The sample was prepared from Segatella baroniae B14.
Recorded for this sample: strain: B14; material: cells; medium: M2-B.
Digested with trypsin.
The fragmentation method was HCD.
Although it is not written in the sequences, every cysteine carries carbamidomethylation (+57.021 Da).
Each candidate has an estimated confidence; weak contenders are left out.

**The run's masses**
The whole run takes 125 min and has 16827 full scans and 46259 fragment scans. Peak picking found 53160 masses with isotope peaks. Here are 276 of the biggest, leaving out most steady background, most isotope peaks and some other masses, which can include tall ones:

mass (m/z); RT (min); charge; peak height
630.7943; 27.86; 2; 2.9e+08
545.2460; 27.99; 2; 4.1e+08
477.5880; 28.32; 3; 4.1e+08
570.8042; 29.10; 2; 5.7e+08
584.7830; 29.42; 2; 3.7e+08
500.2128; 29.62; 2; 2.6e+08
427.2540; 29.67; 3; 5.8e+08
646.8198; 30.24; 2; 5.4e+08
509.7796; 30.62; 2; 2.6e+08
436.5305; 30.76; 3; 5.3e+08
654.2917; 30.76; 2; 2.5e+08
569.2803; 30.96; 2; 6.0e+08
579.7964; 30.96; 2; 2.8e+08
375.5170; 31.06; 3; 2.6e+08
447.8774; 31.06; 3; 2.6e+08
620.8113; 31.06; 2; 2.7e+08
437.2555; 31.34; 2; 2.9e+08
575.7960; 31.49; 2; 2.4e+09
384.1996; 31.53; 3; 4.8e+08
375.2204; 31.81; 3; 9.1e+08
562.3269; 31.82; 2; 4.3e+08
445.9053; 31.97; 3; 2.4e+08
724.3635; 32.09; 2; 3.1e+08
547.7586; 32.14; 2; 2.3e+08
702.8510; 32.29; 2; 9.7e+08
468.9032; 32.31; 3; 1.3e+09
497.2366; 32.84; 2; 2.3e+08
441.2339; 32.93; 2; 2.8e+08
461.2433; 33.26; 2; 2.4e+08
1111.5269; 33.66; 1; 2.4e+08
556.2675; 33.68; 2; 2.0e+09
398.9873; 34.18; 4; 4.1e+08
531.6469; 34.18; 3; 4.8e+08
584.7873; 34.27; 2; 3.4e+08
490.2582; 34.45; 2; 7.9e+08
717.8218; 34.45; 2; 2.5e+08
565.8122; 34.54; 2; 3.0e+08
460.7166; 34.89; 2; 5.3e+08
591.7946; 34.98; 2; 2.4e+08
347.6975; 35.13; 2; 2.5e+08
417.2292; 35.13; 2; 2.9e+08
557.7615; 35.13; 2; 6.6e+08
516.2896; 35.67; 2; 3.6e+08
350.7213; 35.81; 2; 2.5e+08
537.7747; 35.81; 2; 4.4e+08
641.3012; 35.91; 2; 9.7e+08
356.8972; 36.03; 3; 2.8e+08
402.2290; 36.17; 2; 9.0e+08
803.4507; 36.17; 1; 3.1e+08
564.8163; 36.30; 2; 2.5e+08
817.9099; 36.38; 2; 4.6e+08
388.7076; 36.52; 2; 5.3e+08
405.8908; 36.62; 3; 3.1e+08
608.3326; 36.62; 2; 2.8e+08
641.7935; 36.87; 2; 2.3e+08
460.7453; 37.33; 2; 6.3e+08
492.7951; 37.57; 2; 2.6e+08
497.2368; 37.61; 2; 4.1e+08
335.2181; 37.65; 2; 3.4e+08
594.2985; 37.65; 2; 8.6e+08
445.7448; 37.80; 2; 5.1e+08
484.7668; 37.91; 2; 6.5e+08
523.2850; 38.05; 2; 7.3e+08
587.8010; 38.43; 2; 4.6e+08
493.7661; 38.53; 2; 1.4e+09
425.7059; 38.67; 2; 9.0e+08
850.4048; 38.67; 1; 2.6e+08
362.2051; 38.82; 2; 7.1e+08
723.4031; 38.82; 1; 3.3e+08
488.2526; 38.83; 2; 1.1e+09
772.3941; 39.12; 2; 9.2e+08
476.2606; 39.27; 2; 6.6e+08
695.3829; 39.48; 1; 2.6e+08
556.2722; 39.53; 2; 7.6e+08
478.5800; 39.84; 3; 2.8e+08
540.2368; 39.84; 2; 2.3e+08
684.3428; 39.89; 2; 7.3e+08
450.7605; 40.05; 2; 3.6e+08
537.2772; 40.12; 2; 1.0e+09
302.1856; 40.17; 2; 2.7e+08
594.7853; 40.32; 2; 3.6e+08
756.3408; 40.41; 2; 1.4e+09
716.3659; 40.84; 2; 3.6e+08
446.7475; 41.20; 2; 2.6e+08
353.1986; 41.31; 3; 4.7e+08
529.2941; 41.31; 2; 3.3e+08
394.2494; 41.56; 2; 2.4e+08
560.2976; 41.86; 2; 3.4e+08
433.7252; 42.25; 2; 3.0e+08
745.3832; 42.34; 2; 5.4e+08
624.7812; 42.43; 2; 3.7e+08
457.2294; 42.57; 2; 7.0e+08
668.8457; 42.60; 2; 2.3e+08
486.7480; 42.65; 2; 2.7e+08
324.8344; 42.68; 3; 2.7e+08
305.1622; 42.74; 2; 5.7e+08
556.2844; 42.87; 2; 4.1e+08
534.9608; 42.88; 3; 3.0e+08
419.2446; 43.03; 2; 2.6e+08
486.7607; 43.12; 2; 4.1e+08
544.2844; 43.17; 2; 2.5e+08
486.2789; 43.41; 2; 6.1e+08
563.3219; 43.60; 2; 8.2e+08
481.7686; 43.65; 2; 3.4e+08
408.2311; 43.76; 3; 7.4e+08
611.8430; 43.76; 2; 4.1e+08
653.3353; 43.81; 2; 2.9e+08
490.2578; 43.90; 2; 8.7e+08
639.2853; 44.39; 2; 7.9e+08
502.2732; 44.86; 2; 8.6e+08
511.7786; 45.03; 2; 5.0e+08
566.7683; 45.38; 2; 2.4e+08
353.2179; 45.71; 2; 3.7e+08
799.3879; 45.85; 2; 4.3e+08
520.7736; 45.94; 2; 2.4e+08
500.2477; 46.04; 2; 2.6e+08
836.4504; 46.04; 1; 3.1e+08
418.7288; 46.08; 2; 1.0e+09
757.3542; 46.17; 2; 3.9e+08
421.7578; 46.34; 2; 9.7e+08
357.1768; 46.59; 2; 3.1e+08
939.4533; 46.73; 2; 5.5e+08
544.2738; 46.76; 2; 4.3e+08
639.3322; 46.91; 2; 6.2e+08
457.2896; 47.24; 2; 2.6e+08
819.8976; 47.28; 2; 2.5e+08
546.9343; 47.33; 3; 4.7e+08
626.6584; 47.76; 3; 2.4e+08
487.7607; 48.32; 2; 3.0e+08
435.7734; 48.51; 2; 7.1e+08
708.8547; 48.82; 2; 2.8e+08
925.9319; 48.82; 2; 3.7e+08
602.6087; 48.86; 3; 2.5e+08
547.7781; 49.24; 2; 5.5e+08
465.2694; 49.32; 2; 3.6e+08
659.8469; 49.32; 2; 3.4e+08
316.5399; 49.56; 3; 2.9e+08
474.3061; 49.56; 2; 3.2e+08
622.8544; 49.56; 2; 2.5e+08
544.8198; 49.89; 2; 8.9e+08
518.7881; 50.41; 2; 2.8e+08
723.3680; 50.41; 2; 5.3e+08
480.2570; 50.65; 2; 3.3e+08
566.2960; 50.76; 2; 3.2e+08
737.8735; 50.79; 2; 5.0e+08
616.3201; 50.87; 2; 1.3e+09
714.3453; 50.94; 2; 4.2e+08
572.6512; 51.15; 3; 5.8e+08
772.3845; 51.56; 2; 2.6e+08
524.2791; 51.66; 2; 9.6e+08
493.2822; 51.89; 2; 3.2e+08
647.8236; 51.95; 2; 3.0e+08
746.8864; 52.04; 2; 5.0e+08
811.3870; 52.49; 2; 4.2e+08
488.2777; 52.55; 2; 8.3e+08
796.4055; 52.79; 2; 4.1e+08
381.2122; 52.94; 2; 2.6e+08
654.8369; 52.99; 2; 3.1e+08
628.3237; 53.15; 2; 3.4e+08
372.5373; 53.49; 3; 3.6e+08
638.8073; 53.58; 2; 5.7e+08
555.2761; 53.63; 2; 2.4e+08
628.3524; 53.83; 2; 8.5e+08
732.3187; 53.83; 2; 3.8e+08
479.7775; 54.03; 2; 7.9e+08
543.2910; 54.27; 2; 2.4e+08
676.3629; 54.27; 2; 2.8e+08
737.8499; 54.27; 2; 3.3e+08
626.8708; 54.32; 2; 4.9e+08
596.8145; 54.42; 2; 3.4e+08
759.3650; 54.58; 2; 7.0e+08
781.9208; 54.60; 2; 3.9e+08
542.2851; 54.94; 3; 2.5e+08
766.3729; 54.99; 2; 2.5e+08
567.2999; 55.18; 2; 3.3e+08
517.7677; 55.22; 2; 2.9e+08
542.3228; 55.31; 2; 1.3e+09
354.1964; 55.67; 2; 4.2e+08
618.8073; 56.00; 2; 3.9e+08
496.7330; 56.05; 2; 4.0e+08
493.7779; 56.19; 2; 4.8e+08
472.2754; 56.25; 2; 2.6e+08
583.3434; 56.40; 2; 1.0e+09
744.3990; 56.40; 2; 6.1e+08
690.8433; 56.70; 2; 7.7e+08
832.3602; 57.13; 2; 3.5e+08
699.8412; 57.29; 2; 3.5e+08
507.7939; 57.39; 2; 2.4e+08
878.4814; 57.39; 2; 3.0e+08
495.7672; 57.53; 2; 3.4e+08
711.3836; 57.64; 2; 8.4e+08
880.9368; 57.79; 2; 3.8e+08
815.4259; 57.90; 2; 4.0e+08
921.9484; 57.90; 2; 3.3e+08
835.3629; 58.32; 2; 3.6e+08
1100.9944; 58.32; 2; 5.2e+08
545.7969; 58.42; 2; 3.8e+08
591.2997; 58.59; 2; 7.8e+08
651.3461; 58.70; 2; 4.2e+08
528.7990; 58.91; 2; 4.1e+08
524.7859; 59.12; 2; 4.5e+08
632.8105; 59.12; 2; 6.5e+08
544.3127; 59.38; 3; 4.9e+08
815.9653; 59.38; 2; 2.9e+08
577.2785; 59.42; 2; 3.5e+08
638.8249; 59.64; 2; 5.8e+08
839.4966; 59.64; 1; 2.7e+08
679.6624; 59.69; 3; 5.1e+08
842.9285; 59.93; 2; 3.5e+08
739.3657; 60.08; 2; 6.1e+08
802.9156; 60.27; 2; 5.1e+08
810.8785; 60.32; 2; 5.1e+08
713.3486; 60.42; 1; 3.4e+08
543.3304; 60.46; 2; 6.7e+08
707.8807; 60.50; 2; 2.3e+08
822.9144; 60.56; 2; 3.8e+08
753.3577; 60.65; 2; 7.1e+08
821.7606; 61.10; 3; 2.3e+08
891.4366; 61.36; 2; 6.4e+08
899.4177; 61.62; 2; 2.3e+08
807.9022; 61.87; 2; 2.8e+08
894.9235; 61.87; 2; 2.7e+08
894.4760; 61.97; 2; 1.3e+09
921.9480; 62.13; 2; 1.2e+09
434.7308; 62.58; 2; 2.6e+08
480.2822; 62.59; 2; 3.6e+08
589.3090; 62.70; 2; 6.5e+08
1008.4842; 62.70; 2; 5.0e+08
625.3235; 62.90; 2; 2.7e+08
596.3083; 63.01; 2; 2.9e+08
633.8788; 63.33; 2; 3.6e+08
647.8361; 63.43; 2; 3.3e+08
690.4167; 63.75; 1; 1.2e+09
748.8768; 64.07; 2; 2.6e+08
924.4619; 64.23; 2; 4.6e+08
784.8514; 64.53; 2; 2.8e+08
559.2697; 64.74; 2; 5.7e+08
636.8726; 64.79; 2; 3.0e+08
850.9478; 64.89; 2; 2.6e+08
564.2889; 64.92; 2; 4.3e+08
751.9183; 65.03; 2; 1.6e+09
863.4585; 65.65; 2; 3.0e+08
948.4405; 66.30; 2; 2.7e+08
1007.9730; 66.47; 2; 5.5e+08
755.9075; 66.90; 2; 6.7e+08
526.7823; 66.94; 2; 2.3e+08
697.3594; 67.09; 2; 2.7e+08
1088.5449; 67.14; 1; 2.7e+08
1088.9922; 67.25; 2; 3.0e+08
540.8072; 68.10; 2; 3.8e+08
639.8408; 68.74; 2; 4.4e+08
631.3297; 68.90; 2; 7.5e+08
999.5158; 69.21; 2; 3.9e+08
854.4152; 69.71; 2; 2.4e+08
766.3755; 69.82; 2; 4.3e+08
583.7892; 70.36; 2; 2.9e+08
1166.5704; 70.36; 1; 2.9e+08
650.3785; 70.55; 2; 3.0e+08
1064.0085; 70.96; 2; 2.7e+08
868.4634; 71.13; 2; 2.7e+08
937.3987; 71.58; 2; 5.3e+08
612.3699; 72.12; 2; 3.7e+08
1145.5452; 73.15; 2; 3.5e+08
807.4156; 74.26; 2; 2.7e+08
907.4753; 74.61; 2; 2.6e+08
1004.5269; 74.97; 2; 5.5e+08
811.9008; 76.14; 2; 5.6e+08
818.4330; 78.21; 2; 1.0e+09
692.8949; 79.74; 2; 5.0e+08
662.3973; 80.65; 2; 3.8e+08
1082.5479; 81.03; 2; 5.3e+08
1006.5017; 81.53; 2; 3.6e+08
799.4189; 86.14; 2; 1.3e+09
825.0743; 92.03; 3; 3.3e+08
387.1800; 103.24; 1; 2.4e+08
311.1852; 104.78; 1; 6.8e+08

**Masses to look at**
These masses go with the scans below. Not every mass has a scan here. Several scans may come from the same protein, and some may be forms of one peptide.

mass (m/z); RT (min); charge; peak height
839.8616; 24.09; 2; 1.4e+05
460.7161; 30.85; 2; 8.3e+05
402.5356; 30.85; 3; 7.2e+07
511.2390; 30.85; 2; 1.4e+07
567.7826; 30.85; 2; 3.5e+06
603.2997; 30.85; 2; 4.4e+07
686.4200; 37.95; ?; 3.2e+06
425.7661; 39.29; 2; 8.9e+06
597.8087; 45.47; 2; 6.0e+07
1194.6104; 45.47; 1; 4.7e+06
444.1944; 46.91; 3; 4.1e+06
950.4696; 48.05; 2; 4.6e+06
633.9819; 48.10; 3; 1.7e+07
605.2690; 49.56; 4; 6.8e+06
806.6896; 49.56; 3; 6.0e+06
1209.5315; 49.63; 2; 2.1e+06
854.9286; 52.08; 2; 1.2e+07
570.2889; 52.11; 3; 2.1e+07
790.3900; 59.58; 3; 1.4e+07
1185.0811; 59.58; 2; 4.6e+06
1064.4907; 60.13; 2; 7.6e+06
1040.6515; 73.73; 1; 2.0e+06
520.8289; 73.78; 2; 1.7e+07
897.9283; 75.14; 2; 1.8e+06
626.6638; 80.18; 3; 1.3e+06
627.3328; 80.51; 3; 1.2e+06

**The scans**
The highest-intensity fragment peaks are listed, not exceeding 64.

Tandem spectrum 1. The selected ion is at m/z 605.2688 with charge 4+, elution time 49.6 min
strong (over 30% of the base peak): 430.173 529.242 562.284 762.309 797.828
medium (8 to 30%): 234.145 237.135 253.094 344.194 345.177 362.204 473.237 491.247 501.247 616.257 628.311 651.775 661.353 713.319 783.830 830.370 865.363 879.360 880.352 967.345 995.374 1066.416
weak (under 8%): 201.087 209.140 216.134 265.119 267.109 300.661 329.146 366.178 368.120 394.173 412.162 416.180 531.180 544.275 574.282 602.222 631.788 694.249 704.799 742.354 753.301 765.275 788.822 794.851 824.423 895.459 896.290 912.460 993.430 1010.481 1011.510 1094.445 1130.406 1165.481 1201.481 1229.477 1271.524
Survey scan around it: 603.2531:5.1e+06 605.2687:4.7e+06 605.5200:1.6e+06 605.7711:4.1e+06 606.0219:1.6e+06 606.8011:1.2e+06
Matches:
  YEHVVSDYYDHDAYVAEQSK (0.99)
Marked peaks: y5 = 562.284, b3 = 430.173, b13(2+) = 797.828, b12(2+) = 762.309, b4 = 529.242, y4 = 491.247, y6 = 661.353, y2 = 234.145, y3-NH3 = 345.177, b5 = 628.311, y4-H2O = 473.237, y3 = 362.204, b7 = 830.370, y3-H2O = 344.194, b14(2+) = 879.360, a4 = 501.247, internal DH = 253.094, internal HV = 237.135, y12(2+) = 713.319, y9 = 1010.481, b3-H2O = 412.162, internal HV-CO = 209.140, y8 = 895.459, b10 = 1271.524, b13-H2O(2+) = 788.822, b8 = 993.430, internal AEQ = 329.146, y7 = 824.423, b12-H2O(2+) = 753.301, internal DHD = 368.120, internal AE = 201.087, y5-H2O = 544.275, internal AEQS = 416.180, b11(2+) = 704.799, internal EHV = 366.178, y11(2+) = 631.788, y2-H2O = 216.134, y13(2+) = 794.851, internal EH = 267.109

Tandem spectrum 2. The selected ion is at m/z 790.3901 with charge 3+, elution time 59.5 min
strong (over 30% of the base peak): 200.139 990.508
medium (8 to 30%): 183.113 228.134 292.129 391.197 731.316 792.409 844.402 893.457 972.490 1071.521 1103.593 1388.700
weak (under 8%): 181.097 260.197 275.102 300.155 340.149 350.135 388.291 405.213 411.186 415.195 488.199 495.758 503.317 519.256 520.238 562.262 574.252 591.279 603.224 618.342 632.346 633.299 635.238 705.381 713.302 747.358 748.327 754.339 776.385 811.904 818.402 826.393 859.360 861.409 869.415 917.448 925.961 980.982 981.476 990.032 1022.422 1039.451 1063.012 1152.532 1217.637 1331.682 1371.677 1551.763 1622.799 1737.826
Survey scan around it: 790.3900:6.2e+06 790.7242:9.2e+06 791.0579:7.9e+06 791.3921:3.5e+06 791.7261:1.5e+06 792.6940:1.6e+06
Matches:
  NIYQIDAYGNNLPTSSDDKIK (0.99)
Marked peaks: y9 = 990.508, a2 = 200.139, internal YQ = 292.129, b2 = 228.134, y13 = 1388.700, y9-H2O = 972.490, y7 = 792.409, b3 = 391.197, y19(2+) = 1071.521, y10 = 1103.593, y8 = 893.457, y17(2+) = 925.961, b8 = 981.476, y4 = 503.317, y9(2+) = 495.758, internal PTSSDD = 603.224, y14 = 1551.763, y11 = 1217.637, y3 = 388.291, y16(2+) = 869.415, y6 = 705.381, internal YQID = 520.238, b10 = 1152.532, b4 = 519.256, y12 = 1331.682, y16 = 1737.826, y15(2+) = 811.904, y13-NH3 = 1371.677, y15 = 1622.799, internal IDA = 300.155, internal IYQ = 405.213, y5 = 618.342, b7 = 818.402, y14(2+) = 776.385, y2 = 260.197, y19-NH3(2+) = 1063.012, b5 = 632.346, internal PTSSD = 488.199, internal DAY = 350.135, y17-NH3(2+) = 917.448, y18-H2O(2+) = 980.982

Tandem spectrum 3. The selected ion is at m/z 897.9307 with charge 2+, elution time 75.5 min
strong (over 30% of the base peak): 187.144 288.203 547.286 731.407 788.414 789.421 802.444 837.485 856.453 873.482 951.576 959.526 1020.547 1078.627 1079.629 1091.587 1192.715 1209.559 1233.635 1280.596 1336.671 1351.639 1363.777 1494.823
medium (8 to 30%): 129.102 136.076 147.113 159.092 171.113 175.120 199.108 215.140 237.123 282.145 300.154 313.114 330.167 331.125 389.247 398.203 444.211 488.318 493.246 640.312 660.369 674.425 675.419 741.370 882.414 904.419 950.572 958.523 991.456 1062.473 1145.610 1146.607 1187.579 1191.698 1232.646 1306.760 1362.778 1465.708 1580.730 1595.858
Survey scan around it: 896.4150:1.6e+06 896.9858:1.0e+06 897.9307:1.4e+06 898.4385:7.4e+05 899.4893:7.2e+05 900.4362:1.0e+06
Matches:
  ESNIAAFASYTFTMNK (0.90)
Marked peaks: y12 = 1351.639, y10 = 1209.559, y11 = 1280.596, b3-H2O = 313.114, b3 = 331.125, Imm-Y = 136.076, y8 = 991.456, y9 = 1062.473, y4 = 493.246, y1 = 147.113, y1-H2O = 129.102, y6 = 741.370, y5 = 640.312, b4 = 444.211, y7 = 904.419

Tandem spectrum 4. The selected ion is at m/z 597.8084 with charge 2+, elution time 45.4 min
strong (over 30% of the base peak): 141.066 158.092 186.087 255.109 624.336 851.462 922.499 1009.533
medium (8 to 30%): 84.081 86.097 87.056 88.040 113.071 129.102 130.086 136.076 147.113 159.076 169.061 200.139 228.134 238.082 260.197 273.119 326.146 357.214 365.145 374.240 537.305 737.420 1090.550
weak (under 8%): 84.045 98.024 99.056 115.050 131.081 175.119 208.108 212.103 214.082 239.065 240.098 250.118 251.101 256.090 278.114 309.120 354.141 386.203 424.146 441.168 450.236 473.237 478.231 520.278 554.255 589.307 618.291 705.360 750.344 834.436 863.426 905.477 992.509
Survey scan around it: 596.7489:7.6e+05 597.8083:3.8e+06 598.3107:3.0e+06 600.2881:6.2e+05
Matches:
  NASANLSYNIK (0.99)
Marked peaks: a2 = 158.092, b2 = 186.087, y5 = 624.336, y9 = 1009.533, y7 = 851.462, internal AS-H2O = 141.066, b3-H2O = 255.109, y8 = 922.499, a1 = 87.056, y3 = 374.240, y4 = 537.305, y6 = 737.420, y1 = 147.113, b3 = 273.119, Imm-L/I = 86.097, b2-NH3 = 169.061, Imm-Y = 136.076, y1-H2O = 129.102, internal SYN = 365.145, Imm-K-NH3 = 84.081, y2 = 260.197, y1-NH3 = 130.086, b4-H2O = 326.146, internal AS = 159.076, internal NL-CO = 200.139, y3-NH3 = 357.214, internal NL = 228.134, internal NLSY = 478.231, internal AS-CO = 131.081, internal YN = 278.114, y7-NH3 = 834.436, internal SANL = 386.203, b3-NH3 = 256.090, y9-NH3 = 992.509, y8-NH3 = 905.477, internal YN-CO = 250.118, y4-NH3 = 520.278, internal SY = 251.101, b6-NH3 = 554.255

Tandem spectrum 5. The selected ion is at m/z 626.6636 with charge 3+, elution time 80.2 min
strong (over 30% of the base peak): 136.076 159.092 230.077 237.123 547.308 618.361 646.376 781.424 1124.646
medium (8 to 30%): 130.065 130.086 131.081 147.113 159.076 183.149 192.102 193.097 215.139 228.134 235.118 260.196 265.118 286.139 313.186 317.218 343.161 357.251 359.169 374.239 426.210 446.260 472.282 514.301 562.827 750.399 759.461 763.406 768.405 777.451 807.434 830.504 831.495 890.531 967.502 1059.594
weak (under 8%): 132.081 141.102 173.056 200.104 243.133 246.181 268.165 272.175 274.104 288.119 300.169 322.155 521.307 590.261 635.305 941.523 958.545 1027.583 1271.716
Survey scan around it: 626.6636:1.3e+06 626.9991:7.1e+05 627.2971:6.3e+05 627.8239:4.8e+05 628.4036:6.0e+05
Matches:
  TYDNLFPHLSVSFPIK (0.99)
Marked peaks: a2 = 237.123, y10 = 1124.646, Imm-Y = 136.076, y10(2+) = 562.827, y1 = 147.113, internal DNL = 343.161, y3 = 357.251, y7 = 777.451, y8 = 890.531, y1-NH3 = 130.086, y9(2+) = 514.301, y2 = 260.196, y14(2+) = 807.434, b2 = 265.118, y9 = 1027.583, y11 = 1271.716
Probable second peptide in the scan: GDLWYPFNLK, charge 2, m/z 626.82; its peaks: b2 = 173.056, b3 = 286.139, y3 = 374.239, y4 = 521.307, y5 = 618.361, y6 = 781.424, y7 = 967.502

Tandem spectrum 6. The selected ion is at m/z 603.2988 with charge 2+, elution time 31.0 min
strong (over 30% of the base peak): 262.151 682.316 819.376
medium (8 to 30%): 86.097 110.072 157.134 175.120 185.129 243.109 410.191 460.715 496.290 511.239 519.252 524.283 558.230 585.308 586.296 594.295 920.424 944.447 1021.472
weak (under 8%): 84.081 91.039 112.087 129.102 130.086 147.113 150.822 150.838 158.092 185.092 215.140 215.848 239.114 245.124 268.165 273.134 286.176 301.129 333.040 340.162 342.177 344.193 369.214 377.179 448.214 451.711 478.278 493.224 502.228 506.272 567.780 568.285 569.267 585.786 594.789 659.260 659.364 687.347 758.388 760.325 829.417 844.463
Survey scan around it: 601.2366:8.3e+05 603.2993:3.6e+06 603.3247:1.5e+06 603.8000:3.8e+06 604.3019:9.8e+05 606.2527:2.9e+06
Matches:
  ALTTHYAADSR (0.99)
Marked peaks: y2 = 262.151, y6 = 682.316, y7 = 819.376, y7(2+) = 410.191, y5 = 519.252, a2 = 157.134, y9(2+) = 511.239, y9 = 1021.472, b2 = 185.129, y8 = 920.424, b9 = 944.447, Imm-H = 110.072, Imm-L/I = 86.097, y1 = 175.120, y8(2+) = 460.715, a5 = 496.290, b5 = 524.283, prec-H2O(2+) = 594.295, b6 = 687.347, internal TH = 239.114, y4 = 448.214, y10(2+) isotope = 568.285, b5-H2O = 506.272, b4-H2O = 369.214, b3 = 286.176, b3-H2O = 268.165, y10(2+) = 567.780, internal HY = 301.129, b7 = 758.388, y2-NH3 = 245.124, y5-NH3 = 502.228, y1-NH3 = 158.092, prec-NH3(2+) = 594.789, internal TTH = 340.162, internal HY-CO = 273.134, y3 = 377.179, internal LT = 215.140, b8 = 829.417, Imm-R-NH3 = 112.087, y8-H2O(2+) = 451.711

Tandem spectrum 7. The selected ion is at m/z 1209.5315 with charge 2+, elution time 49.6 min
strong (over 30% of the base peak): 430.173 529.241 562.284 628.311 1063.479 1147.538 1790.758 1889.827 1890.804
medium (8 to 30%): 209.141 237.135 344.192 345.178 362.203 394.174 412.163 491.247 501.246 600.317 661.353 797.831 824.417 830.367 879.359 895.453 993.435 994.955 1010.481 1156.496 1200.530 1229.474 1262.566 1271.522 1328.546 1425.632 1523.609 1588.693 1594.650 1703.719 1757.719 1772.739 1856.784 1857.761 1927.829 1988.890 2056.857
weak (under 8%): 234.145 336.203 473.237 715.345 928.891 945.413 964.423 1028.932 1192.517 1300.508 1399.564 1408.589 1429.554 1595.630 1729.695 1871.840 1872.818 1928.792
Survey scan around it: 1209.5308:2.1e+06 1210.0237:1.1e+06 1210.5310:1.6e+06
Same neutral mass as scan 1, in a different charge state and at about the same time. Recurring here: scan 1's y2, y3, y4, y5, y6, y7, y8 and y9.
Matches:
  YEHVVSDYYDHDAYVAEQSK (0.99)
Marked peaks: b3 = 430.173, y15 = 1790.758, b4 = 529.241, y16 = 1889.827, b5 = 628.311, y5 = 562.284, y10 = 1147.538, y18(2+) = 1063.479, y13 = 1588.693, y8 = 895.453, b15 = 1856.784, a4 = 501.246, b7 = 830.367, y6 = 661.353, y12 = 1425.632, b14 = 1757.719, y14 = 1703.719, y9 = 1010.481, y7 = 824.417, y4 = 491.247, b12 = 1523.609, b10 = 1271.522, y17 = 1988.890, y11 = 1262.566, b14(2+) = 879.359, b17 = 2056.857, prec-H2O(2+) = 1200.530, b8 = 993.435, b13 = 1594.650, y3 = 362.203, b16 = 1927.829, internal HV = 237.135, b3-H2O = 412.163, y3-H2O = 344.192, b13(2+) = 797.831, y3-NH3 = 345.178, y15-H2O = 1772.739, a5 = 600.317, b9 = 1156.496, y17(2+) = 994.955, internal HV-CO = 209.141, b11 = 1408.589, b17(2+) = 1028.932, y2 = 234.145, b15(2+) = 928.891, b6 = 715.345, y4-H2O = 473.237, y16(2+) = 945.413, internal HVV = 336.203

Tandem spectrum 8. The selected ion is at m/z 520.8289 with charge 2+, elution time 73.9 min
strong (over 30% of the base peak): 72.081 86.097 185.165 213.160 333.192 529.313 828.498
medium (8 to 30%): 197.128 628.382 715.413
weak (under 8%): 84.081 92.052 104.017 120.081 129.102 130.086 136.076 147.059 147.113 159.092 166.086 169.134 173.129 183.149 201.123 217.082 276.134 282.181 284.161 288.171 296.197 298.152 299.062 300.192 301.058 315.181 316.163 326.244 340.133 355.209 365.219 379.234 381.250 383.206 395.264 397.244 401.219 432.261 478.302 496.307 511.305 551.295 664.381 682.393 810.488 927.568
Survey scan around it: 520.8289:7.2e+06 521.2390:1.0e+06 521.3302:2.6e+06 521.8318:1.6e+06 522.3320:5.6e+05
Matches:
  LVLSVPVWK (0.99)
Marked peaks: a2 = 185.165, Imm-L/I = 86.097, y4 = 529.313, y7 = 828.498, b2 = 213.160, Imm-V = 72.081, y2 = 333.192, y6 = 715.413, internal VP = 197.128, y5 = 628.382, internal PVW = 383.206, internal VLS-H2O = 282.181, internal VP-CO = 169.134, Imm-W = 159.092, internal LS = 201.123, y2-H2O = 315.181, y1 = 147.113, y8 = 927.568, y4-H2O = 511.305, y2-NH3 = 316.163, internal VLS = 300.192, internal LSVP = 397.244, y3 = 432.261, b4-H2O = 395.264, y1-H2O = 129.102, y7-H2O = 810.488, internal LS-CO = 173.129, b3 = 326.244, internal SVP = 284.161, Imm-K-NH3 = 84.081, internal VPV = 296.197, y1-NH3 = 130.086

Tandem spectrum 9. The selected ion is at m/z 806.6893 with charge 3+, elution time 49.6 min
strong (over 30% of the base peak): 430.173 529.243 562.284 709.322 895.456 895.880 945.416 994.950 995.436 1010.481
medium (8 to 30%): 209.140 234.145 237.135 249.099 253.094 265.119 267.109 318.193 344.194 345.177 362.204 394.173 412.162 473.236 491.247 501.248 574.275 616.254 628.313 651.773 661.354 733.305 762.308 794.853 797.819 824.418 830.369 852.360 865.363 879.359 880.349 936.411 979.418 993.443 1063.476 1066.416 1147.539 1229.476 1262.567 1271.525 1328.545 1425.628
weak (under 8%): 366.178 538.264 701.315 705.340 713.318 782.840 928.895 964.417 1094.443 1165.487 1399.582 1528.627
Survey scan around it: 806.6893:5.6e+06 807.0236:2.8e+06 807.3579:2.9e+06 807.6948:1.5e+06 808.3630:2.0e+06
The same neutral mass as scan 1, at another charge and at about the same time. The peaks in common include that scan's y4, y5, y6, y7, y8, y9, y12(2+) and y13(2+).
Matches:
  YEHVVSDYYDHDAYVAEQSK (0.99)
Marked peaks: b3 = 430.173, y16(2+) = 945.416, y9 = 1010.481, b4 = 529.243, y5 = 562.284, y18(3+) = 709.322, y8 = 895.456, y17(2+) = 994.950, y15(2+) = 895.880, internal HV-CO = 209.140, internal HV = 237.135, y7 = 824.418, y6 = 661.354, y2 = 234.145, y13(2+) = 794.853, y10 = 1147.539, y10(2+) = 574.275, b5 = 628.313, b3-H2O = 412.162, b14(2+) = 879.359, y3-NH3 = 345.177, y11 = 1262.567, b12(2+) = 762.308, a4 = 501.248, y4 = 491.247, y3 = 362.204, a2 = 265.119, b7 = 830.369, b10 = 1271.525, b8 = 993.443, y3-H2O = 344.194, y14(2+) = 852.360, y16-H2O(2+) = 936.411, internal EH = 267.109, y12 = 1425.628, internal DH = 253.094, internal EH-H2O = 249.099, y18(2+) = 1063.476, y4-H2O = 473.236, b15(2+) = 928.895, internal EHV = 366.178, y12(2+) = 713.318, b16(2+) = 964.417

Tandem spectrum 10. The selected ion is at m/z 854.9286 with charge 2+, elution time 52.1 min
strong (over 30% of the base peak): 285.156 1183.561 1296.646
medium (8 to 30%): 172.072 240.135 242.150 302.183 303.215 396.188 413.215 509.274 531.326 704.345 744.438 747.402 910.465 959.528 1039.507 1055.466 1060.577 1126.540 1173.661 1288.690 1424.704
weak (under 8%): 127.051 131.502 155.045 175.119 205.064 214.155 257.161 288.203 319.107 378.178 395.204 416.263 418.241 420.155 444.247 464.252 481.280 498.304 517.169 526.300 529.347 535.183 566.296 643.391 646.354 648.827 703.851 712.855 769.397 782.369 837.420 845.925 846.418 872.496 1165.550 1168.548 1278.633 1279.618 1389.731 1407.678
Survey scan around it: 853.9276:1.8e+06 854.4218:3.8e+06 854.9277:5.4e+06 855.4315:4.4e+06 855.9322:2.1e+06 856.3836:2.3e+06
Matches:
  GNLQIGSEYTDIDRK (0.99)
Marked peaks: y10 = 1183.561, y11 = 1296.646, b3 = 285.156, b2 = 172.072, internal LQ = 242.150, y9 = 1126.540, b4 = 413.215, y7 = 910.465, y2 = 303.215, y4 = 531.326, b4-NH3 = 396.188, y12-NH3(2+) = 704.345, y8 = 1039.507, y12 = 1424.704, b5-NH3 = 509.274, y6 = 747.402, y10-H2O = 1165.550, prec-NH3(2+) = 846.418, a3 = 257.161, y12-H2O(2+) = 703.851, y13(2+) = 769.397, y11(2+) = 648.827, b5 = 526.300, y5 = 646.354, y12-NH3 = 1407.678, prec-H2O(2+) = 845.925, b2-NH3 = 155.045, y3 = 418.241, internal LQ-CO = 214.155, b4-H2O = 395.204, y11-H2O = 1278.633, y12(2+) = 712.855, a5 = 498.304, b8-NH3 = 782.369, y11-NH3 = 1279.618, b6-NH3 = 566.296

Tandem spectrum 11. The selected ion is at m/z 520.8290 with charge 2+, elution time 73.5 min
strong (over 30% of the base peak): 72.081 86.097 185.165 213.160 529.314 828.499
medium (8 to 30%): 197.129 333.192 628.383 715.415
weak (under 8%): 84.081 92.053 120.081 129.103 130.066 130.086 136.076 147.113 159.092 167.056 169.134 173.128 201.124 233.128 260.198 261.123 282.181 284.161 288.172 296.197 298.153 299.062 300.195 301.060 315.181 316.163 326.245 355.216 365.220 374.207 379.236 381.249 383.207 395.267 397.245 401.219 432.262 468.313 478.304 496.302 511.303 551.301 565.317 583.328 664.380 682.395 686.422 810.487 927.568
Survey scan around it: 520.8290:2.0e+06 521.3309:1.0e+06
The same precursor as scan 8 and at about the same time. Shared peaks include that scan's y1, y2, y3, y4, y5, y6, y7 and y8.
Matches:
  LVLSVPVWK (0.99)
Marked peaks: a2 = 185.165, Imm-L/I = 86.097, y4 = 529.314, b2 = 213.160, y7 = 828.499, Imm-V = 72.081, y2 = 333.192, y6 = 715.415, internal VP = 197.129, y5 = 628.383, internal PVW = 383.207, internal VLS-H2O = 282.181, Imm-W = 159.092, internal VP-CO = 169.134, internal LS = 201.124, y1 = 147.113, y2-H2O = 315.181, y1-H2O = 129.103, internal LSVP = 397.245, Imm-K-NH3 = 84.081, y2-NH3 = 316.163, y8 = 927.568, y3 = 432.262, y7-H2O = 810.487, b4-H2O = 395.267, internal LS-CO = 173.128, internal VLS = 300.195, y4-H2O = 511.303, y1-NH3 = 130.086, b3 = 326.245, internal SVP = 284.161, internal VPV = 296.197

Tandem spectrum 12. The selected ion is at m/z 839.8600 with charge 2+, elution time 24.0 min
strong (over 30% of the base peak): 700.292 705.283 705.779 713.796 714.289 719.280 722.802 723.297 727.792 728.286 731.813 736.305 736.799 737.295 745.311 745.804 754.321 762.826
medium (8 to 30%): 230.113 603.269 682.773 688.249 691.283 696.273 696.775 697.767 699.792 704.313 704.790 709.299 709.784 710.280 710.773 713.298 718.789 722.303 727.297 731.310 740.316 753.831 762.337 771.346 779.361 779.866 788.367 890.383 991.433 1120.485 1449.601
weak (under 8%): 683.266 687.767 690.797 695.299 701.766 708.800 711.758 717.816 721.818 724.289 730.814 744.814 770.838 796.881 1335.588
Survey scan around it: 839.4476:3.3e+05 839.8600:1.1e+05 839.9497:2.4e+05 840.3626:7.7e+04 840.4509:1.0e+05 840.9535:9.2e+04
Matches:
  TQNSQETGETPDSER (0.85)
  other (0.15)
Marked peaks: y9 = 991.433, y8 = 890.383, y13 = 1449.601, y6 = 704.313, y5 = 603.269, b2 = 230.113, y10 = 1120.485, y12 = 1335.588

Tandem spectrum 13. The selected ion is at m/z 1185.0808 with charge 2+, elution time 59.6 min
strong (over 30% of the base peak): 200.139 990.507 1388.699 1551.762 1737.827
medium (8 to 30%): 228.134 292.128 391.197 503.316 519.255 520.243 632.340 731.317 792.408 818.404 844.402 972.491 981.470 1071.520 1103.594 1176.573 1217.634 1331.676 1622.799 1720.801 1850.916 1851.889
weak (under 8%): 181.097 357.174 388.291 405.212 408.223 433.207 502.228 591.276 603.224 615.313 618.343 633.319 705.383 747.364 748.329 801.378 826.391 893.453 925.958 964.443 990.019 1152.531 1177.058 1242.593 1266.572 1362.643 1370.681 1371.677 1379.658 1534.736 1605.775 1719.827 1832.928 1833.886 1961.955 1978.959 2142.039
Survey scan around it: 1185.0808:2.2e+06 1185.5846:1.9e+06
Same neutral mass as scan 2, in a different charge state and at about the same time. Shared peaks include that scan's y11, y12, y13, y14, y15, y16, y17(2+) and y19(2+).
Matches:
  NIYQIDAYGNNLPTSSDDKIK (0.99)
Marked peaks: y9 = 990.507, y13 = 1388.699, y16 = 1737.827, a2 = 200.139, y14 = 1551.762, y15 = 1622.799, b2 = 228.134, internal YQ = 292.128, y17 = 1850.916, b3 = 391.197, b4 = 519.255, y19(2+) = 1071.520, y10 = 1103.594, y9-H2O = 972.491, b8 = 981.470, b5 = 632.340, y11 = 1217.634, y4 = 503.316, y16-NH3 = 1720.801, internal YQID = 520.243, y12 = 1331.676, y7 = 792.408, b7 = 818.404, prec-NH3(2+) = 1176.573, b12 = 1379.658, y6 = 705.383, y13-NH3 = 1371.677, b6 = 747.364, y18-NH3 = 1961.955, internal IYQ = 405.212, y3 = 388.291, y18 = 1978.959, y14-NH3 = 1534.736, b7-NH3 = 801.378, internal PTSSDD = 603.224, y8 = 893.453, y17-NH3 = 1833.886, y19 = 2142.039, b10 = 1152.531, y15-NH3 = 1605.775, y5 = 618.343, y16-H2O = 1719.827, b5-NH3 = 615.313, y13-H2O = 1370.681, b11 = 1266.572, y17(2+) = 925.958, b4-NH3 = 502.228, internal QID = 357.174, b8-NH3 = 964.443

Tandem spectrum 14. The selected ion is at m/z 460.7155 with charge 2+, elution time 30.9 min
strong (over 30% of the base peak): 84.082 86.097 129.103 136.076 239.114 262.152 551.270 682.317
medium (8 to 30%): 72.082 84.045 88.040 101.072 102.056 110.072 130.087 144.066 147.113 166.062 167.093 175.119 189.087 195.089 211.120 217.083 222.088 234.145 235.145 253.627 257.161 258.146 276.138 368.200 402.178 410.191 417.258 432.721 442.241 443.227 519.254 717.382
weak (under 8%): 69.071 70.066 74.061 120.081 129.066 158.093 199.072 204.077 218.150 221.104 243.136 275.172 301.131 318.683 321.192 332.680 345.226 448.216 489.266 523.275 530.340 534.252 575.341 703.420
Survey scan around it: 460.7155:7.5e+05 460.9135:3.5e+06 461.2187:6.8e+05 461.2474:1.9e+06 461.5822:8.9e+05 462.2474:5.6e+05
Relative to scan 6, this peptide measures about 285.17 Da lighter. The two peak together, so the shorter may have broken off the longer in the ion source. Recurring here: that scan's y1, y2, y4, y5, y6 and y7(2+). Moved by the same mass: that scan's b5 to 239.114 (b2 here), b6 to 402.178 (b3 here).
Matches:
  THYAADSR (0.99)
Marked peaks: y2 = 262.152, b2 = 239.114, y6 = 682.317, Imm-Y = 136.076, y5 = 519.254, Imm-H = 110.072, y1 = 175.119, y7(2+) = 410.191, b3 = 402.178, Imm-D = 88.040, a2 = 211.120, a1 = 74.061, b2-H2O = 221.104, y1-NH3 = 158.093, y4 = 448.216

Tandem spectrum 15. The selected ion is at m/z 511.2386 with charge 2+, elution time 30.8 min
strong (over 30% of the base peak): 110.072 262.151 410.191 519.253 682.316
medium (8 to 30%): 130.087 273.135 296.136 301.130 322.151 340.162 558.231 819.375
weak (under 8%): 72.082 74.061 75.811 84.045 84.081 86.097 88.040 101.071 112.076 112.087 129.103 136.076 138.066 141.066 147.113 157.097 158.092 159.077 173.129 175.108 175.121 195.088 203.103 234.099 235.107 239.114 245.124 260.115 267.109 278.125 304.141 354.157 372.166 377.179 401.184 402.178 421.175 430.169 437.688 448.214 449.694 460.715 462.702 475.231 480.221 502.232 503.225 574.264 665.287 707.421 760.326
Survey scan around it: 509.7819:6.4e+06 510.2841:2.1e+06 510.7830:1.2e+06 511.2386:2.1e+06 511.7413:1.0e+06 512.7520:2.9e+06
Relative to scan 14, the neutral mass is about 101.05 Da heavier. The two peak together, so the shorter may have broken off the longer in the ion source. Shared peaks include that scan's y1, y2, y4, y5, y6 and y7(2+). Moved by the same mass: that scan's b2 to 340.162 (b3 here), b3 to 503.225 (b4 here).
Matches:
  TTHYAADSR (0.99)
Marked peaks: y2 = 262.151, Imm-H = 110.072, y6 = 682.316, y7(2+) = 410.191, y5 = 519.253, b3 = 340.162, internal HY = 301.130, b3-H2O = 322.151, y7 = 819.375, internal HY-CO = 273.135, y8(2+) = 460.715, y4 = 448.214, a2 = 175.108, y1-NH3 = 158.092, internal TH = 239.114, b4 = 503.225, b2 = 203.103, b7 = 760.326, y2-NH3 = 245.124, Imm-Y = 136.076, a4 = 475.231, y1 = 175.121, b5 = 574.264, prec-H2O(2+) = 502.232, Imm-D = 88.040, y3 = 377.179, a1 = 74.061, internal HYA = 372.166, internal YAAD = 421.175, internal THY = 402.178, Imm-R-NH3 = 112.087, y7-H2O(2+) = 401.184, internal YA = 235.107, y6-NH3 = 665.287

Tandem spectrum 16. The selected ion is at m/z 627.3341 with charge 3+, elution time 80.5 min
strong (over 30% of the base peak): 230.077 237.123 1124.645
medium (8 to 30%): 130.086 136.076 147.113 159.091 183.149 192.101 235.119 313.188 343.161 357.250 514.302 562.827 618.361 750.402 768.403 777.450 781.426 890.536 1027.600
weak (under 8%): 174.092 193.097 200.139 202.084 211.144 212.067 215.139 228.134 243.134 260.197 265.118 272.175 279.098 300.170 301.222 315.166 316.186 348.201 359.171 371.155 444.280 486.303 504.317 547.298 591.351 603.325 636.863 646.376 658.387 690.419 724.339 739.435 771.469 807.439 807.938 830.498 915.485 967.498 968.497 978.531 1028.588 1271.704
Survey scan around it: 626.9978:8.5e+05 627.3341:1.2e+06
Matches:
  TYDNLFPHLSVSFPIK via the M+2 peak (0.99)
Marked peaks: a2 = 237.123, y10 = 1124.645, internal DN = 230.077, Imm-Y = 136.076, y9(2+) = 514.302, y10(2+) = 562.827, internal DNL = 343.161, y7 = 777.450, y8 = 890.536, y3 = 357.250, internal PH = 235.119, y1 = 147.113, y9 = 1027.600, y1-NH3 = 130.086, internal PI-CO = 183.149, y14(2+) isotope = 807.938, y5 = 591.351, internal NL-CO = 200.139, b2 = 265.118, y11 = 1271.704, y2 = 260.197, internal NL = 228.134, internal PI = 211.144, y14(2+) = 807.439, internal YD = 279.098, y6 = 690.419, y4 = 504.317, internal PHL = 348.201, internal DN-CO = 202.084

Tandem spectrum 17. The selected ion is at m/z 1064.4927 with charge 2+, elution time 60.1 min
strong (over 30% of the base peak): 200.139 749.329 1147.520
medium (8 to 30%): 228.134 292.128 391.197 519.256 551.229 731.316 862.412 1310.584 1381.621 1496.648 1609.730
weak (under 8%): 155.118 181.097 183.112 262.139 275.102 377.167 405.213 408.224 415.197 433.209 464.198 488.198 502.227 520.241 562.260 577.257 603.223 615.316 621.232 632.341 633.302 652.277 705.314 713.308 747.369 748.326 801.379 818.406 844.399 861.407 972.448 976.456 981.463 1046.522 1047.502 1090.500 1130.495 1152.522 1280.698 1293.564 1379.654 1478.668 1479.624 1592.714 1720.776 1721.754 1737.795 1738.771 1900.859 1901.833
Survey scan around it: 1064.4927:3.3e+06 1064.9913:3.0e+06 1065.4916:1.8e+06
Relative to scan 13, this peptide measures about 241.18 Da lighter. Recurring here: scan 13's b3, b4, b5, b6, b7, b8, b10 and b12. Shifted by that mass: scan 13's y4 to 262.139 (y2 here), y5 to 377.167 (y3 here), y6 to 464.198 (y4 here), y7 to 551.229 (y5 here), y8 to 652.277 (y6 here).
Matches:
  NIYQIDAYGNNLPTSSDDK (0.99)
Marked peaks: y7 = 749.329, y11 = 1147.520, a2 = 200.139, y14 = 1496.648, y12 = 1310.584, b2 = 228.134, internal YQ = 292.128, y15 = 1609.730, y13 = 1381.621, y7-H2O = 731.316, b3 = 391.197, y8 = 862.412, b4 = 519.256, y5 = 551.229, y9 = 976.456, internal PTSSDD = 603.223, y10 = 1090.500, y4 = 464.198, internal YQID = 520.241, b5 = 632.341, internal PTSSD = 488.198, y6 = 652.277, y14-NH3 = 1479.624, y16-NH3 = 1720.776, internal IYQ = 405.213, y16 = 1737.795, y11-NH3 = 1130.495, b7 = 818.406, y2 = 262.139, y17 = 1900.859, b7-NH3 = 801.379, y3 = 377.167, b5-NH3 = 615.316, y15-NH3 = 1592.714, b8 = 981.463, b6 = 747.369, y12-NH3 = 1293.564, b10 = 1152.522, y8-H2O = 844.399, b4-NH3 = 502.227, b12 = 1379.654

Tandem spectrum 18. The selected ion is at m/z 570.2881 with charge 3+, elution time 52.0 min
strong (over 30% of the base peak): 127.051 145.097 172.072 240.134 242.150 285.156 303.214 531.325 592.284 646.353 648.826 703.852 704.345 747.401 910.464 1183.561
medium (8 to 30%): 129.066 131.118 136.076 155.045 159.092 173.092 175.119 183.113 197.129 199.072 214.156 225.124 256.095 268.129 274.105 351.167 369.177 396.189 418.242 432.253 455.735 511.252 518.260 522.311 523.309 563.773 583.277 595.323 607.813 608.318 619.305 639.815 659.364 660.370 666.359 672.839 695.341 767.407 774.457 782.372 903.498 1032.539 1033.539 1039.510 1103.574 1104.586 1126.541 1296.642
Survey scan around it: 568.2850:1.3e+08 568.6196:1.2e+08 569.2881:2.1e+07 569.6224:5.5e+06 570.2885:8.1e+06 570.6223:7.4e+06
Same neutral mass as scan 10, in a different charge state and at about the same time. Shared peaks include scan 10's y5, y6, y7, y8, y9, y10, y11 and y11(2+).
Matches:
  GNLQIGSEYTDIDRK (0.99)
Marked peaks: y6 = 747.401, b2 = 172.072, y10(2+) = 592.284, y7 = 910.464, y10 = 1183.561, y12-NH3(2+) = 704.345, y5 = 646.353, b3 = 285.156, y11(2+) = 648.826, y4 = 531.325, y2 = 303.214, internal LQ = 242.150, y12-H2O(2+) = 703.852, Imm-Y = 136.076, b2-NH3 = 155.045, y9(2+) = 563.773, y3 = 418.242, y8 = 1039.510, internal GSE-H2O = 256.095, internal LQ-CO = 214.156, y9 = 1126.541, y11-H2O(2+) = 639.815, b4-NH3 = 396.189, b3-NH3 = 268.129, y7(2+) = 455.735, y11 = 1296.642, y10-H2O(2+) = 583.277, y8-H2O(2+) = 511.252, b8-NH3 = 782.372, internal GSE = 274.105

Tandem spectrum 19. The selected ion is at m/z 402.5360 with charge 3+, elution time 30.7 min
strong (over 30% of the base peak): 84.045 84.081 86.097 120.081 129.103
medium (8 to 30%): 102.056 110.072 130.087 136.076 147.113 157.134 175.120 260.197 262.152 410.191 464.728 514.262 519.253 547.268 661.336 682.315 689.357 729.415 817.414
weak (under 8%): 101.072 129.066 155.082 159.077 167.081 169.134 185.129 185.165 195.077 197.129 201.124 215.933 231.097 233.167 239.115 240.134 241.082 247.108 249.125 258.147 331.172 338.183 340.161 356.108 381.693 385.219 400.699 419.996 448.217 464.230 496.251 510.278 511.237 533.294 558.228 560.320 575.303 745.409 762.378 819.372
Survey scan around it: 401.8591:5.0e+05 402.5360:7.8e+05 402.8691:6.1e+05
The same neutral mass as scan 6, at another charge and at about the same time. Shared peaks include that scan's y1, y2, y4, y5, y6, y7, y7(2+) and y9(2+).
Matches:
  ALTTHYAADSR (0.99)
Marked peaks: Imm-L/I = 86.097, y2 = 262.152, Imm-H = 110.072, a2 = 157.134, Imm-Y = 136.076, y1 = 175.120, y6 = 682.315, y7(2+) = 410.191, y5 = 519.253, internal TTH = 340.161, y9(2+) = 511.237, b2 = 185.129, y7 = 819.372, y4 = 448.217

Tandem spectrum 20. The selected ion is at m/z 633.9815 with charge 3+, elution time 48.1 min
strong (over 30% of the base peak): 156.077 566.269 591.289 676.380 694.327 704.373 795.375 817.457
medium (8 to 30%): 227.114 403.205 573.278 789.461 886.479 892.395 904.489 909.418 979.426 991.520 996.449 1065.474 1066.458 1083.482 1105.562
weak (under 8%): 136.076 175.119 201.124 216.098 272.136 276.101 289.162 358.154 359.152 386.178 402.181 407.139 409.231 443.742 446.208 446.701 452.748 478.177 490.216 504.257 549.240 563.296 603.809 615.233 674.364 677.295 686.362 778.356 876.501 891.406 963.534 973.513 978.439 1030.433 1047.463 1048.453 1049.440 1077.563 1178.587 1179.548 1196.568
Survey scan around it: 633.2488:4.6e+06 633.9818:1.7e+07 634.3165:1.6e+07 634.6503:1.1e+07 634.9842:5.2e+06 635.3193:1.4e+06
Matches:
  RPSYSILSSNTQYNNR (0.99)
Marked peaks: b6 = 704.373, y4 = 566.269, b7 = 817.457, y5 = 694.327, b5 = 591.289, a6 = 676.380, y6 = 795.375, y9 = 1083.482, y9-NH3 = 1066.458, y7 = 909.418, b8 = 904.489, y3 = 403.205, y8 = 996.449, a7 = 789.461, y8-NH3 = 979.426, b10 = 1105.562, b5-H2O = 573.278, b9 = 991.520, y7-NH3 = 892.395, y9-H2O = 1065.474, b8-H2O = 886.479, y5-NH3 = 677.295, b9-H2O = 973.513, y8-H2O = 978.439, y1 = 175.119, y7-NH3(2+) = 446.701, y2 = 289.162, y7-H2O = 891.406, Imm-Y = 136.076, b8(2+) = 452.748, b11(2+) = 603.809, b4 = 504.257, y3-NH3 = 386.178, b7(2+) = 409.231, y7-H2O(2+) = 446.208, y4-NH3 = 549.240, b8-H2O(2+) = 443.742, y10-NH3 = 1179.548, y10 = 1196.568, b6-H2O = 686.362, a5 = 563.296, y2-NH3 = 272.136, internal SI = 201.124, a10 = 1077.563, y8-NH3(2+) = 490.216, internal NT = 216.098

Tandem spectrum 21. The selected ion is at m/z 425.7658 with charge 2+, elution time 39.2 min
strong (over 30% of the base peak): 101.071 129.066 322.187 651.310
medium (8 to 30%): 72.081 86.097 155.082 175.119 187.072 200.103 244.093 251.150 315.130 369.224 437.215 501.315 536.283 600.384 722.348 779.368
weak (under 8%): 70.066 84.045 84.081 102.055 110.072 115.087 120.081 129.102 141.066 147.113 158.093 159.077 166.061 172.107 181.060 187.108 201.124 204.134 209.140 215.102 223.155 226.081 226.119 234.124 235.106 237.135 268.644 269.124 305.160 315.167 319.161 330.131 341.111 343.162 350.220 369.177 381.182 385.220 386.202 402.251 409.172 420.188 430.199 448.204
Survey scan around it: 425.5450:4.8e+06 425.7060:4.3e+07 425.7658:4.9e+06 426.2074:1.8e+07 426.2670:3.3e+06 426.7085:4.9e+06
Matches:
  LHVVGGLR (0.99)
Marked peaks: b2 = 251.150, y6 = 600.384, y1 = 175.119, y5 = 501.315, Imm-L/I = 86.097, Imm-V = 72.081, y7(2+) = 369.224, Imm-H = 110.072, a2 = 223.155, b3 = 350.220, y1-NH3 = 158.093, y4 = 402.251, y4-NH3 = 385.220
Probable second peptide in the scan: AGADVDFR, charge 2, m/z 425.71; its peaks: b2 = 129.066, b3 = 200.103, b4 = 315.130, y2 = 322.187, y3 = 437.215, y4 = 536.283, y5 = 651.310, y6 = 722.348, y7 = 779.368

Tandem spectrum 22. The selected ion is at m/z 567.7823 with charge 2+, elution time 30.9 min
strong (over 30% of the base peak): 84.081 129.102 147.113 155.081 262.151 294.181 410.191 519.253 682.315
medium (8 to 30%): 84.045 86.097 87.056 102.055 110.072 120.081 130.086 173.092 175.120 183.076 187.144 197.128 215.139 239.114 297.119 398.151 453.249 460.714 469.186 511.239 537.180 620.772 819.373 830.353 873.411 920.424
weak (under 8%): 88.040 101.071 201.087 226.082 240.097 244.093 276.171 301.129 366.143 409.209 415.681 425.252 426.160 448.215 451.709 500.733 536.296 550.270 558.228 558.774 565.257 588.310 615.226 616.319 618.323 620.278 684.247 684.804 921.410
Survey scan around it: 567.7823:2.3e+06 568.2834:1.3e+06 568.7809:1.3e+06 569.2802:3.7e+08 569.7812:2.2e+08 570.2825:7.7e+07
Compared with scan 6, the neutral mass is about 71.03 Da lighter. The two peak together, so the shorter may have broken off the longer in the ion source. The peaks in common include scan 6's y4, y5, y6, y7, y7(2+), y8, y8(2+) and y9(2+). Moved by the same mass: that scan's b3 to 215.139 (b2 here), b5 to 453.249 (b4 here), b9 to 873.411 (b8 here).
Matches:
  LTTHYAADSR (0.99)
Marked peaks: y2 = 262.151, y6 = 682.315, y5 = 519.253, y7(2+) = 410.191, Imm-H = 110.072, y7 = 819.373, Imm-L/I = 86.097, y8(2+) = 460.714, y8 = 920.424, internal TH = 239.114, y9(2+) = 511.239, b2-H2O = 197.128, a2 = 187.144, b2 = 215.139, b8 = 873.411, y1 = 175.120, b4 = 453.249, a4 = 425.252, y8-H2O(2+) = 451.709, prec-H2O(2+) = 558.774, y4 = 448.215, Imm-D = 88.040, internal HY = 301.129

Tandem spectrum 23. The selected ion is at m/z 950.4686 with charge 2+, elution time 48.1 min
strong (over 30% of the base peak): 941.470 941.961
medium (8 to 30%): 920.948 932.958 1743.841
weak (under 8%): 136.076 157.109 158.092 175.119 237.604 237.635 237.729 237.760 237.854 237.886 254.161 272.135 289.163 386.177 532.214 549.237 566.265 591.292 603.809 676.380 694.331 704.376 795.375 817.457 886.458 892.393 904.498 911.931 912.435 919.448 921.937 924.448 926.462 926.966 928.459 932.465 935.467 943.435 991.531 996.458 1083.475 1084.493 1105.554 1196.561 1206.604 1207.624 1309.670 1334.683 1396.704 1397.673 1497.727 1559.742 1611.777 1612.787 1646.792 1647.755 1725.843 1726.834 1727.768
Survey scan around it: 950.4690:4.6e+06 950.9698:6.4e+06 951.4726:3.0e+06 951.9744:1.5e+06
The same neutral mass as scan 20, at another charge and at about the same time. Recurring here: scan 20's y1, y2, y4, y5, y6, y8, y9 and y10.
Matches:
  RPSYSILSSNTQYNNR (0.99)
Marked peaks: prec-NH3(2+) = 941.961, prec-H2O(2+) = 941.470, y15 = 1743.841, y1-H2O = 157.109, y1 = 175.119, b7 = 817.457, y15-NH3 = 1726.834, b12 = 1334.683, y9 = 1083.475, b2 = 254.161, b15 = 1725.843, y10 = 1196.561, y3-NH3 = 386.177, b8 = 904.498, b6 = 704.376, y14 = 1646.792, b10 = 1105.554, y4-NH3 = 549.237, b13 = 1497.727, y2-NH3 = 272.135, b11 = 1206.604, y4 = 566.265, b9 = 991.531, b5 = 591.292, y8 = 996.458, b14 isotope = 1612.787, y12 = 1396.704, y6 = 795.375, b14 = 1611.777, Imm-Y = 136.076, y11 = 1309.670, y2 = 289.163, y7-NH3 = 892.393, a6 = 676.380, y5 = 694.331, y1-NH3 = 158.092, y13 = 1559.742, b11(2+) = 603.809

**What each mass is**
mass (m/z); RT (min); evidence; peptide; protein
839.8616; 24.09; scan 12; TQNSQETGETPDSER; Outer membrane protein beta-barrel domain-containing protein (D8E0H5)
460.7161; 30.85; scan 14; THYAADSR; Outer membrane protein beta-barrel domain-containing protein (D8E0H5)
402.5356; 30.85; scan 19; ALTTHYAADSR; Outer membrane protein beta-barrel domain-containing protein (D8E0H5)
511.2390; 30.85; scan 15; TTHYAADSR; Outer membrane protein beta-barrel domain-containing protein (D8E0H5)
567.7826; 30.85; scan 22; LTTHYAADSR; Outer membrane protein beta-barrel domain-containing protein (D8E0H5)
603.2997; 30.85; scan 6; ALTTHYAADSR; Outer membrane protein beta-barrel domain-containing protein (D8E0H5)
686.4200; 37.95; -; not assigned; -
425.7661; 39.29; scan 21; LHVVGGLR; Outer membrane protein beta-barrel domain-containing protein (D8E0H5)
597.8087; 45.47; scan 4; NASANLSYNIK; Outer membrane protein beta-barrel domain-containing protein (D8E0H5)
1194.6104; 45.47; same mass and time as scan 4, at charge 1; NASANLSYNIK; Outer membrane protein beta-barrel domain-containing protein (D8E0H5)
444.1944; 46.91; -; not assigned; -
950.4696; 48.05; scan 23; RPSYSILSSNTQYNNR; Outer membrane protein beta-barrel domain-containing protein (D8E0H5)
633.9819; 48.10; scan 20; RPSYSILSSNTQYNNR; Outer membrane protein beta-barrel domain-containing protein (D8E0H5)
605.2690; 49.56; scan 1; YEHVVSDYYDHDAYVAEQSK; Outer membrane protein beta-barrel domain-containing protein (D8E0H5)
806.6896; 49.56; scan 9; YEHVVSDYYDHDAYVAEQSK; Outer membrane protein beta-barrel domain-containing protein (D8E0H5)
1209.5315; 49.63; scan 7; YEHVVSDYYDHDAYVAEQSK; Outer membrane protein beta-barrel domain-containing protein (D8E0H5)
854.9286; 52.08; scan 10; GNLQIGSEYTDIDRK; Outer membrane protein beta-barrel domain-containing protein (D8E0H5)
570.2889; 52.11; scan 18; GNLQIGSEYTDIDRK; Outer membrane protein beta-barrel domain-containing protein (D8E0H5)
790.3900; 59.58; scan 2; NIYQIDAYGNNLPTSSDDKIK; Outer membrane protein beta-barrel domain-containing protein (D8E0H5)
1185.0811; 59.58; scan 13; NIYQIDAYGNNLPTSSDDKIK; Outer membrane protein beta-barrel domain-containing protein (D8E0H5)
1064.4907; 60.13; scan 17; NIYQIDAYGNNLPTSSDDK; Outer membrane protein beta-barrel domain-containing protein (D8E0H5)
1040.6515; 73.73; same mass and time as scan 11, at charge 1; LVLSVPVWK; Outer membrane protein beta-barrel domain-containing protein (D8E0H5)
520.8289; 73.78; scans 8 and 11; LVLSVPVWK; Outer membrane protein beta-barrel domain-containing protein (D8E0H5)
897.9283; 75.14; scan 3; ESNIAAFASYTFTMNK; Outer membrane protein beta-barrel domain-containing protein (D8E0H5)
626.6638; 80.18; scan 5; TYDNLFPHLSVSFPIK; Outer membrane protein beta-barrel domain-containing protein (D8E0H5)
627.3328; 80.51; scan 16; TYDNLFPHLSVSFPIK via the M+2 peak; Outer membrane protein beta-barrel domain-containing protein (D8E0H5)

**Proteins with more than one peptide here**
- Scans 1, 2, 3, 4, 5, 6, 7, 8, 9, 10, 11, 12, 13, 14, 15, 16, 17, 18, 19, 20, 21, 22 and 23: 15 peptides of Outer membrane protein beta-barrel domain-containing protein (PBR_0800, D8E0H5, Segatella baroniae). These scans cover residues 381-406, 412-527 and 530-545 of its 767 residues.